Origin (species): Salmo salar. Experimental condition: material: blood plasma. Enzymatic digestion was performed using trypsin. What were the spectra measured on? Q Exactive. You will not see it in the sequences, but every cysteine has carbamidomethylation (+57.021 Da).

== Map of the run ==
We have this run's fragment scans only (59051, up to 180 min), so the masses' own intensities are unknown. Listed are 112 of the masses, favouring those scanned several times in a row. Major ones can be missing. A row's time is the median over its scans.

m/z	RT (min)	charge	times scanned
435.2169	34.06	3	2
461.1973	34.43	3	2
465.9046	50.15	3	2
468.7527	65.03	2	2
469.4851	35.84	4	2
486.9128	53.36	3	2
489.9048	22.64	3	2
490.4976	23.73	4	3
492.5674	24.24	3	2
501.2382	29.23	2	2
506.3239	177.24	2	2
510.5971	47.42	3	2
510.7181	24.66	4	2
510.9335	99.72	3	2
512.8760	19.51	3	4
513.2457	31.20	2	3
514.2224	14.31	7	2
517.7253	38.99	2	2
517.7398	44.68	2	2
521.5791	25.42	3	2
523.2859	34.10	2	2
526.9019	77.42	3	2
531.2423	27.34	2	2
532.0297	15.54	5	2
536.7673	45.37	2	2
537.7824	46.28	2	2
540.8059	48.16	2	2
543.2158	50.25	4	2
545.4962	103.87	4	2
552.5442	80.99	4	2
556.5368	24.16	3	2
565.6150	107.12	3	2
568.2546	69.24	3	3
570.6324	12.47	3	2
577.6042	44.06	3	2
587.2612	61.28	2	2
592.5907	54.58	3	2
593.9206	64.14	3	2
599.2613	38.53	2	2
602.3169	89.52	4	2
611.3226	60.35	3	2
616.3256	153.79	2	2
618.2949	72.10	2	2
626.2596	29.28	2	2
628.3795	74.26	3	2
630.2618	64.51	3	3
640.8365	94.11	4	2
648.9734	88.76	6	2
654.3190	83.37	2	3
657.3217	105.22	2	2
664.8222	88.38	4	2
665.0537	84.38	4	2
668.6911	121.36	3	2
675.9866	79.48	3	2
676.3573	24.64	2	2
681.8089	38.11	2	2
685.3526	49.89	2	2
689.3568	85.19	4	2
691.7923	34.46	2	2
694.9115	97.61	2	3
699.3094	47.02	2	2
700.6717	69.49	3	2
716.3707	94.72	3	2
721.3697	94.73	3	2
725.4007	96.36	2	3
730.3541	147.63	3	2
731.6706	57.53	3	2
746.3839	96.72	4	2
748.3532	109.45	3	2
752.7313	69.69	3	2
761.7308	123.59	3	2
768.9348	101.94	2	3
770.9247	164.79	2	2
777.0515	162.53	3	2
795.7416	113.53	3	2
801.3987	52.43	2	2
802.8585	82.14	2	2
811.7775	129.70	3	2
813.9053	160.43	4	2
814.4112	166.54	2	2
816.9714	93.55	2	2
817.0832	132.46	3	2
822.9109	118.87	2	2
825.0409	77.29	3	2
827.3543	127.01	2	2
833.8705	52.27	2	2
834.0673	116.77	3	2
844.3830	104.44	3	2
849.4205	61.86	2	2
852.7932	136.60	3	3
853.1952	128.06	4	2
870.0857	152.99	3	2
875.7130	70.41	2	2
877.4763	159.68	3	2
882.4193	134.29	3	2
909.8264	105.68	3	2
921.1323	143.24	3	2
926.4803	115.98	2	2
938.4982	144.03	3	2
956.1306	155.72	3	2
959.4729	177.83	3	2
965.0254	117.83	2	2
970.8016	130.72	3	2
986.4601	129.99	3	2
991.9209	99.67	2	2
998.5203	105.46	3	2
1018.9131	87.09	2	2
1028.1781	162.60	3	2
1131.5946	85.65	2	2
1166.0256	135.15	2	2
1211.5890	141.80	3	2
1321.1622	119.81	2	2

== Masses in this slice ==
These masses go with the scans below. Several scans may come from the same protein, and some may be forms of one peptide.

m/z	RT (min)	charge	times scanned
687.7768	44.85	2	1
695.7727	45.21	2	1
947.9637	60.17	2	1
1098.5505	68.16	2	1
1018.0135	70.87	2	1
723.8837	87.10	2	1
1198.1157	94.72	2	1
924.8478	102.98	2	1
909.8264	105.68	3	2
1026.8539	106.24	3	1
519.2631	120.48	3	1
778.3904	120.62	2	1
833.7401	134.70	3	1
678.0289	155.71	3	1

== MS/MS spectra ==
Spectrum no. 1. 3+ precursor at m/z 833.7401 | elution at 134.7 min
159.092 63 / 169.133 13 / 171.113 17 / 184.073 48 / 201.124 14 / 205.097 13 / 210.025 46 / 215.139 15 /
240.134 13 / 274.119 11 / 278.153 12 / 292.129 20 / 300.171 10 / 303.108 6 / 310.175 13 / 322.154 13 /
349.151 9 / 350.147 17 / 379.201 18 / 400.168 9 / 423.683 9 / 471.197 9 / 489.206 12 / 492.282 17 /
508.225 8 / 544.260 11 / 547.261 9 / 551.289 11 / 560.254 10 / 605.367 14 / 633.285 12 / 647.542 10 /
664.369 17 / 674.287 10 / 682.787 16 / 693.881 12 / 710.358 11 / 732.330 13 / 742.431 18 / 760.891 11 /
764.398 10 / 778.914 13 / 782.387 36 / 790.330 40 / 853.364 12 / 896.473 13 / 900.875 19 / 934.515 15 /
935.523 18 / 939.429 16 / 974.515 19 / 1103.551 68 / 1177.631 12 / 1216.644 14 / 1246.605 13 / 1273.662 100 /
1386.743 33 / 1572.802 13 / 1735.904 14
Candidate: SGFGSAAGEYWLGLETMHLLTMK (confidence 0.99)
Source protein: Microfibril-associated glycoprotein 4-like isoform X1 (LOC106591053, A0A1S3QCJ5)
Explained peaks:
1273.662	y11
1103.551	y9
159.092	Imm-W
1386.743	y12
292.129	b3
974.515	y8
742.431	y6
379.201	y3
492.282	y4
171.113	internal-LG
350.147	internal-YW
215.139	internal-LT
605.367	y5
1216.644	y10
1735.904	y14
322.154	internal-YW-CO
1572.802	y13
205.097	internal-GF
489.206	b6-H2O
278.153	y2
693.881	y12^2+
274.119	b3-H2O
300.171	internal-WL
560.254	b7-H2O
349.151	b4

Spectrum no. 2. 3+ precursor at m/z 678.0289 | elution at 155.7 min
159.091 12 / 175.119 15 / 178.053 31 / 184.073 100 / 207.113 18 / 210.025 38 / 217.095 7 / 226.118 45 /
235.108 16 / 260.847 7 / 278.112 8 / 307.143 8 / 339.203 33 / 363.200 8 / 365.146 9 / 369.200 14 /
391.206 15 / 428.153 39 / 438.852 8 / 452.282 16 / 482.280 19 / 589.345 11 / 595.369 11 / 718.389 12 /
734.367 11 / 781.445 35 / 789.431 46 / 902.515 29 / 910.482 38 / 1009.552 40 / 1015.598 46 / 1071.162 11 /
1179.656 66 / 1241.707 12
Candidate: FSLDGGYIGIVEWILGHR (confidence 0.99)
Source protein: Acid ceramidase (LOC106602555, A0A1S3REZ4)
Explained peaks:
1179.656	y10
1009.552	y8
910.482	y7
781.445	y6
482.280	y4
207.113	a2
235.108	b2
175.119	y1
369.200	y3
159.091	Imm-W
595.369	y5
278.112	internal-GGY
217.095	b2-H2O

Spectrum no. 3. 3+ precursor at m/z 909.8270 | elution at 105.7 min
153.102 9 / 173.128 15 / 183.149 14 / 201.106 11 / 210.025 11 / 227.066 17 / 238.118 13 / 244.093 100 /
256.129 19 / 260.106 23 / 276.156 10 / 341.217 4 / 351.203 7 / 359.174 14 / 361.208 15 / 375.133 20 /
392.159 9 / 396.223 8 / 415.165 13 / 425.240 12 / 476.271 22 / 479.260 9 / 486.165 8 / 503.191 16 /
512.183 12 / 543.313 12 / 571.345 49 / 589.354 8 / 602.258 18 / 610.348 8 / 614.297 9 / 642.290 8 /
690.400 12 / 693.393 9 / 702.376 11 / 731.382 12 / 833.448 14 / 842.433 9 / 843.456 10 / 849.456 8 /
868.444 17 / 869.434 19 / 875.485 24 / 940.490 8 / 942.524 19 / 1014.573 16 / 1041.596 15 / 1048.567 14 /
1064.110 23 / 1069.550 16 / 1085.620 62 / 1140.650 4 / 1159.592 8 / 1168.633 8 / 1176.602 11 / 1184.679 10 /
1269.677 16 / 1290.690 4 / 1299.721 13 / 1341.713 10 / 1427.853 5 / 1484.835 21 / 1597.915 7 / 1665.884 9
Candidate: DQMQVVAGSLTLGKDVPIGQTITVEK (confidence 0.99)
Source protein: trypsin (habp2, A0A1S3N3C0)
Explained peaks:
244.093	b2
1085.620	y10
571.345	y5-H2O
875.485	y8
260.106	internal-QM
476.271	y4
1484.835	y14
375.133	b3
602.258	b5
227.066	b2-NH3
503.191	b4
359.174	internal-MQV
1299.721	y12
425.240	internal-DVPI
690.400	y6
543.313	y10^2+
1184.679	y11
276.156	y2
589.354	y5
396.223	internal-PIGQ
486.165	b4-NH3
1597.915	y15

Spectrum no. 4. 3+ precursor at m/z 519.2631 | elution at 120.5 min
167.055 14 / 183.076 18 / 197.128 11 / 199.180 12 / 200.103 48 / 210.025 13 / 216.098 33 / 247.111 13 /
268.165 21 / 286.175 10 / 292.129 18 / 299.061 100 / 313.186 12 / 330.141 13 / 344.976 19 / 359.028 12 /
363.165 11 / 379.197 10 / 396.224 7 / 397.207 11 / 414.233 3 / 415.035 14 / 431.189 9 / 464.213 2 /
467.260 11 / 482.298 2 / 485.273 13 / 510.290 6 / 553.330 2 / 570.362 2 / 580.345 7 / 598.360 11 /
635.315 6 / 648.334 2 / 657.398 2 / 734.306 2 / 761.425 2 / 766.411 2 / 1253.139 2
Candidate: AQLTALYQAFTNTN (confidence 0.90)
Source protein: Apolipoprotein A-IV (APOA4, B5X8U6)
Explained peaks:
200.103	b2
216.098	y2-H2O
268.165	internal-LTA-H2O
183.076	b2-NH3
330.141	y3-H2O
485.273	b5
313.186	b3
467.260	b5-H2O
363.165	internal-YQA
397.207	b4-NH3
598.360	b6
286.175	internal-LTA
431.189	y4-H2O
580.345	b6-H2O
396.224	b4-H2O
414.233	b4
570.362	a6
464.213	internal-FTNT
761.425	b7

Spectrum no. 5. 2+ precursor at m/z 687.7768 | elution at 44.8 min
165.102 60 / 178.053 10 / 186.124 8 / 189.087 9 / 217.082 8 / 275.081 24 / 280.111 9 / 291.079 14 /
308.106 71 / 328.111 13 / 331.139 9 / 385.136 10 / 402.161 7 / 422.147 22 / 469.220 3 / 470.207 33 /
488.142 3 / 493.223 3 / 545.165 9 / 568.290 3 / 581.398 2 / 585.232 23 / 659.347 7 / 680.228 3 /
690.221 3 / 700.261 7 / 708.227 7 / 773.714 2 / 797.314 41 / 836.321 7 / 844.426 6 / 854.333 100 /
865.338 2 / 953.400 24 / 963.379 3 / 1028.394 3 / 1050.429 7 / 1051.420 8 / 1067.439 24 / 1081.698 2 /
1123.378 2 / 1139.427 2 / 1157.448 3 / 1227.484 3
Candidate: FCNVGPDDCYK (confidence 0.99)
Source protein: trypsin (habp2, A0A1S3N3C0)
Explained peaks:
854.333	y7
308.106	b2
797.314	y6
470.207	y3
953.400	y8
1067.439	y9
275.081	internal-CN
585.232	y4
422.147	b3
328.111	internal-PDD
385.136	internal-GPDD
280.111	a2
1050.429	y9-NH3
700.261	y5
836.321	y7-H2O
488.142	internal-PDDC
1227.484	y10

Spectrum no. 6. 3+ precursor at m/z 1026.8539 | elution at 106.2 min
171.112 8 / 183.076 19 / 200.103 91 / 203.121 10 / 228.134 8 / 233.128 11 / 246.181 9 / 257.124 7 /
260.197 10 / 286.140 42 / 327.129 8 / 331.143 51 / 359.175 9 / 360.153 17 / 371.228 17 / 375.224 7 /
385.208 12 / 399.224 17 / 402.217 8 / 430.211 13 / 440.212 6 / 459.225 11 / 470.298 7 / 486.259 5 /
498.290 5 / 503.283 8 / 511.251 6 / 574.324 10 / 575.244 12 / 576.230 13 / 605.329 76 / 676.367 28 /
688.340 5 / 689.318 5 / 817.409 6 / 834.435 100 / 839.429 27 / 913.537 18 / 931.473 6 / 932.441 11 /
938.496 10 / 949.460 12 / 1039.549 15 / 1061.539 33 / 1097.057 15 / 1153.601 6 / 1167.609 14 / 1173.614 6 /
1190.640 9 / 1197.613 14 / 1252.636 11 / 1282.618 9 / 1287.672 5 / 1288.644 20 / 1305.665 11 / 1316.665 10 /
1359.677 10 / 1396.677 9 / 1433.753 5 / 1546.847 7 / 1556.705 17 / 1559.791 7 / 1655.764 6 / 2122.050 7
Candidate: AQMVQQSLAPYAEDLKDKLDPYAQDLK (confidence 0.99)
Source protein: Apolipoprotein A-IV (APOA4, B5X8U6)
Explained peaks:
834.435	y7
200.103	b2
331.143	b3
1061.539	y18^2+
1288.644	b12
183.076	b2-NH3
1097.057	y19^2+
576.230	internal-PYAED
430.211	b4
575.244	internal-PYAQD
949.460	y8
1305.665	y11
932.441	y8-NH3
1252.636	y22-NH3^2+
1316.665	y23-NH3^2+
260.197	y2
574.324	y5
359.175	internal-QMV
1190.640	y10
228.134	internal-VQ
402.217	a4
503.283	y4
375.224	y3
1546.847	y13
257.124	internal-QQ
1153.601	y20^2+
931.473	y16^2+
817.409	y7-NH3
1173.614	y10-NH3
689.318	internal-PYAEDL
1433.753	y12
486.259	y4-NH3
Probable co-eluting peptide: GIDIVCNDGATVYAPFDVK (2+), giving b2 171.112, y2 246.181, b3 286.140, b4 399.224, b5 498.290, y5 605.329, y6 676.367, y7 839.429, y8 938.496, y9 1039.549, y11 1167.609, y13 1396.677, y14 1556.705, y15 1655.764

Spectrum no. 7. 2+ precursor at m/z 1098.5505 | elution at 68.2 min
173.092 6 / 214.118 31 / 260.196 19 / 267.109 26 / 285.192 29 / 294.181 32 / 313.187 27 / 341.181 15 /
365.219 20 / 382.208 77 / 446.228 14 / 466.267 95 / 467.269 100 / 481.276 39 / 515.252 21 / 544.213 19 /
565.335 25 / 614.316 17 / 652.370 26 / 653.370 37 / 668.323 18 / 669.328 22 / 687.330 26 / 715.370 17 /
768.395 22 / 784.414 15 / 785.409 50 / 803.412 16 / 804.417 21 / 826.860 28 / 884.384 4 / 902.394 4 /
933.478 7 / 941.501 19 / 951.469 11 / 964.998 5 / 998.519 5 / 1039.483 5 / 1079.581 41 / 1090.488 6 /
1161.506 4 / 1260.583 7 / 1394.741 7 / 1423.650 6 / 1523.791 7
Candidate: HENYKETSTAVYNDIAVLK picked at isotope +1 (confidence 0.90)
Source protein: trypsin (habp2, A0A1S3N3C0)
Explained peaks:
826.860	b14^2+
267.109	b2
544.213	b4
260.196	y2
1394.741	y13
1523.791	y14
1260.583	b11
1090.488	b9
1423.650	b12
964.998	y17^2+
902.394	b7
884.384	b7-H2O
1161.506	b10

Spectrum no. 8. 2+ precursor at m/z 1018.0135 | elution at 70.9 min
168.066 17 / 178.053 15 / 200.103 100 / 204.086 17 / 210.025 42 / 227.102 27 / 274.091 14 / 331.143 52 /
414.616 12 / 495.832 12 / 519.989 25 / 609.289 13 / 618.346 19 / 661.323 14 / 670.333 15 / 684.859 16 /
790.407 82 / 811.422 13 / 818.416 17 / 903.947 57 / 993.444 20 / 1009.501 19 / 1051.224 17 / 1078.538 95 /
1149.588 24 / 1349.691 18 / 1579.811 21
Candidate: AQMVQQSLAPYAEDLKDK (confidence 0.90)
Source protein: Apolipoprotein A-IV (APOA4, B5X8U6)
Explained peaks:
200.103	b2
1078.538	y9
331.143	b3
1149.588	y10
1009.501	precursor-NH3^2+
618.346	y5
1349.691	y12
818.416	y7

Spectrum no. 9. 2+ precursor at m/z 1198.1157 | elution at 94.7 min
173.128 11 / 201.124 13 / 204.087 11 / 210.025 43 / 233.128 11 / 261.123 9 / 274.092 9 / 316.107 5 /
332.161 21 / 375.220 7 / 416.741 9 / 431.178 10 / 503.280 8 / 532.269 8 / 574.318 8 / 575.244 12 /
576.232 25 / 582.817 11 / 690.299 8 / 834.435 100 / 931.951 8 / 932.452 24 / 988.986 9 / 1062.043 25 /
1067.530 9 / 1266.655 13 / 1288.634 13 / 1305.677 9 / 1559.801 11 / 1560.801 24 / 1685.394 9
Candidate: SLAPYAEDLKDKLDPYAQDLK picked at isotope +2 (confidence 0.90)
Source protein: Apolipoprotein A-IV (APOA4, B5X8U6)
Explained peaks:
834.435	y7
576.232	internal-PYAED
932.452	y8-NH3
1560.801	b14 isotope
332.161	internal-APY
201.124	b2
1288.634	y11-NH3
575.244	internal-PYAQD
173.128	a2
1559.801	b14
233.128	internal-PY-CO
261.123	internal-PY
1067.530	b19^2+
1305.677	y11
532.269	b5
503.280	y4
574.318	y5
375.220	y3

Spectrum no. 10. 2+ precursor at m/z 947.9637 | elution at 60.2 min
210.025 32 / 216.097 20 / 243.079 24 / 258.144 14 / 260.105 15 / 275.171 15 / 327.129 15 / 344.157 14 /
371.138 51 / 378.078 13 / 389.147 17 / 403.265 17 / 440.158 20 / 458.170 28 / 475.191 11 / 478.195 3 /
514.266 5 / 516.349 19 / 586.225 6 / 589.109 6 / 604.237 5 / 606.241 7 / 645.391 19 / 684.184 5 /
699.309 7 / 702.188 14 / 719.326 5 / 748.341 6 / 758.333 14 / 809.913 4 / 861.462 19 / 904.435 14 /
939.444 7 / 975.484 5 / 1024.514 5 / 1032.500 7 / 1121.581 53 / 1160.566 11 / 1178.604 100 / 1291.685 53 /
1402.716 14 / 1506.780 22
Candidate: EMQSQLGPYTDELKQK (confidence 0.99)
Source protein: Apolipoprotein A-IV (APOA4, B5X8U6)
Explained peaks:
1178.604	y10
1121.581	y9
1291.685	y11
371.138	b3-H2O
458.170	b4-H2O
243.079	b2-H2O
1506.780	y13
216.097	internal-QS
861.462	y7
645.391	y5
516.349	y4
389.147	b3
403.265	y3
275.171	y2
260.105	internal-MQ
344.157	internal-QSQ
1402.716	y12-NH3
258.144	y2-NH3
699.309	b6-H2O
939.444	precursor-NH3^2+
606.241	internal-PYTDE
586.225	b5-H2O
604.237	b5
719.326	internal-PYTDEL

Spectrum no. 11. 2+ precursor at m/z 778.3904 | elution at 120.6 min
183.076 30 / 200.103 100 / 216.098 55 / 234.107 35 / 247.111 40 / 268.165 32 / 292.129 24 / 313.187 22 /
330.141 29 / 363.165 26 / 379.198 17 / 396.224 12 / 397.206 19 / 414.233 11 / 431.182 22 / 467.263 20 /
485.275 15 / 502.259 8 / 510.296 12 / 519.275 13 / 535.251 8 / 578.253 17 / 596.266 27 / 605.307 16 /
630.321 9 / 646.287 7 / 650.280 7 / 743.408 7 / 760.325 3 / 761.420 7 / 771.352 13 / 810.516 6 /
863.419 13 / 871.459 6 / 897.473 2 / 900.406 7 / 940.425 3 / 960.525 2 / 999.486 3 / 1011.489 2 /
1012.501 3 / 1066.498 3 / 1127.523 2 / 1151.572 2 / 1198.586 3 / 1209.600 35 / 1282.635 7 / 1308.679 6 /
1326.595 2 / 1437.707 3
Same neutral mass as scan 4, in a different charge state and at about the same time. Recurring here: that scan's b2, b3, b4, b5 and b7.
Candidate: AQLTALYQAFTNTN (confidence 0.99)
Source protein: Apolipoprotein A-IV (APOA4, B5X8U6)
Explained peaks:
200.103	b2
216.098	y2-H2O
234.107	y2
183.076	b2-NH3
330.141	y3-H2O
596.266	y5
363.165	internal-YQA
292.129	internal-YQ
431.182	y4-H2O
313.187	b3
467.263	b5-H2O
397.206	b4-NH3
578.253	y5-H2O
485.275	b5
396.224	b4-H2O
414.233	b4
743.408	b7-H2O
650.280	y6-NH3
761.420	b7
871.459	b8-H2O
940.425	y8-H2O
960.525	b9

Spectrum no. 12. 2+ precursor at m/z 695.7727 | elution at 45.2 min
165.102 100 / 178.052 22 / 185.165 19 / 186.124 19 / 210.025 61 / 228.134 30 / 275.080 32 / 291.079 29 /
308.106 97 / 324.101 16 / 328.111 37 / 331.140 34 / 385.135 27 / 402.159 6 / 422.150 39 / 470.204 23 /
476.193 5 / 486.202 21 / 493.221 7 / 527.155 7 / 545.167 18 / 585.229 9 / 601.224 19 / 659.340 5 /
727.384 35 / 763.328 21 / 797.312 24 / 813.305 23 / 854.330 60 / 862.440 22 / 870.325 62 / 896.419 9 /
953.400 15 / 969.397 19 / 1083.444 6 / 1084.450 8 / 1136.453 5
Relative to scan 5, the neutral mass is about 15.99 Da heavier. Recurring here: scan 5's b2, b3, y3 and y4. Shifted by that mass: scan 5's y6 to 813.305, y7 to 870.325, y8 to 969.397, y9 to 1083.444.
Candidate: FCNVGP[Oxidation]DDCYK (confidence 0.65)
Source protein: trypsin (habp2, A0A1S3N3C0), if the peptide is right
Explained peaks:
308.106	b2
870.325	y7
422.150	b3
470.204	y3
813.305	y6
969.397	y8
585.229	y4
1084.450	y9 isotope
1083.444	y9
476.193	y8-H2O^2+

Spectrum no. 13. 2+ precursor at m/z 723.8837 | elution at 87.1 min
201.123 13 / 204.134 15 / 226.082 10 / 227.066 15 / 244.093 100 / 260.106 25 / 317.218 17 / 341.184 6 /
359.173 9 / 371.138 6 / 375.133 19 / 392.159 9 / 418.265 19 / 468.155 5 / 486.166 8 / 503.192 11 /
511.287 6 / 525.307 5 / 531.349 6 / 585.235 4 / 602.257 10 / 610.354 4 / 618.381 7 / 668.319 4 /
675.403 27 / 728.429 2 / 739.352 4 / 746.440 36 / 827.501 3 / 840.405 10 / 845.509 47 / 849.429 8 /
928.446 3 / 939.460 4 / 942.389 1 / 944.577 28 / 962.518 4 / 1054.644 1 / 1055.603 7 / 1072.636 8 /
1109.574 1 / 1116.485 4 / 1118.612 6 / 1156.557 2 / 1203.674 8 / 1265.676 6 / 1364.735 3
Relative to scan 3, the neutral mass is about 1280.71 Da lighter. Shared peaks include that scan's b2, b3, b4 and b5. Shifted by that mass: scan 3's y14 to 204.134 (y2 here), y15 to 317.218 (y3 here).
Candidate: DQMQVVAGSLTLGK (confidence 0.99)
Source protein: trypsin (habp2, A0A1S3N3C0)
Explained peaks:
244.093	b2
845.509	y9
746.440	y8
944.577	y10
675.403	y7
260.106	internal-QM
418.265	y4
375.133	b3
317.218	y3
204.134	y2
227.066	b2-NH3
201.123	internal-SL
503.192	b4
226.082	b2-H2O
602.257	b5
359.173	internal-MQV
486.166	b4-NH3
1072.636	y11
1203.674	y12
1055.603	y11-NH3
618.381	y6
531.349	y5
585.235	b5-NH3
827.501	y9-H2O
728.429	y8-H2O

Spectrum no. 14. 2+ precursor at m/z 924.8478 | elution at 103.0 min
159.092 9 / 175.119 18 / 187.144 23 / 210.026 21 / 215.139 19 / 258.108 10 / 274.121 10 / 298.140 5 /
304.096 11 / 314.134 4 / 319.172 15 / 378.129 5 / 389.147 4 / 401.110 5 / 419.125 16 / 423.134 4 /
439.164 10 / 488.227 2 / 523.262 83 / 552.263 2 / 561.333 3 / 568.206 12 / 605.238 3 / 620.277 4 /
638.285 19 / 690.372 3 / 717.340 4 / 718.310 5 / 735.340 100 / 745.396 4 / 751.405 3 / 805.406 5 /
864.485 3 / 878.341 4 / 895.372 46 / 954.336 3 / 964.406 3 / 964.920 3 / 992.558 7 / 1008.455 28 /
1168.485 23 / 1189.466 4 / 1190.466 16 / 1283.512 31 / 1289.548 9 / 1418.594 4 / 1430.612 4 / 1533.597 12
Candidate: DGMDFDCLCPDGFSGR (confidence 0.90)
Source protein: trypsin (habp2, A0A1S3N3C0)
Explained peaks:
735.340	y7
523.262	y5
895.372	y8
1283.512	y11
1008.455	y9
1168.485	y10
638.285	y6
175.119	y1
419.125	b4
319.172	y3
304.096	b3
274.121	internal-CL
718.310	y7-NH3
401.110	b4-H2O
378.129	internal-DFD
389.147	internal-DCL
878.341	y8-NH3
620.277	y6-H2O
423.134	internal-FDC
954.336	b8

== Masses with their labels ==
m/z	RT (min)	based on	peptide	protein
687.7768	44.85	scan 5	FCNVGPDDCYK	habp2
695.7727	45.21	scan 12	FCNVGP[Oxidation]DDCYK (uncertain)	habp2, if the peptide is right
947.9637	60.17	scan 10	EMQSQLGPYTDELKQK	APOA4
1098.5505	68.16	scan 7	HENYKETSTAVYNDIAVLK picked at isotope +1	habp2
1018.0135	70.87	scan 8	AQMVQQSLAPYAEDLKDK	APOA4
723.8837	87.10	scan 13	DQMQVVAGSLTLGK	habp2
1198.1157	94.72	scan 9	SLAPYAEDLKDKLDPYAQDLK picked at isotope +2	APOA4
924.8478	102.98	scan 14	DGMDFDCLCPDGFSGR	habp2
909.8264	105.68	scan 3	DQMQVVAGSLTLGKDVPIGQTITVEK	habp2
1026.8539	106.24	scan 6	AQMVQQSLAPYAEDLKDKLDPYAQDLK	APOA4
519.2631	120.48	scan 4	AQLTALYQAFTNTN	APOA4
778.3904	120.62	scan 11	AQLTALYQAFTNTN	APOA4
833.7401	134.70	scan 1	SGFGSAAGEYWLGLETMHLLTMK	Microfibril-associated glycoprotein 4-like isoform X1 (A0A1S3QCJ5)
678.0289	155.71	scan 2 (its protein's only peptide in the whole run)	FSLDGGYIGIVEWILGHR	Acid ceramidase (A0A1S3REZ4) (rests on one peptide)

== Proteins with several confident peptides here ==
- Scans 3, 5, 7, 13 and 14: 5 peptides of trypsin (habp2, A0A1S3N3C0). These scans cover residues 174-200, 433-458 and 462-480 of its 623 residues. Scan 12 may belong here too.
- Scans 4, 6, 8, 9, 10 and 11: 5 peptides of Apolipoprotein A-IV (APOA4, B5X8U6). These scans cover residues 173-188 and 215-255 of its 255 residues.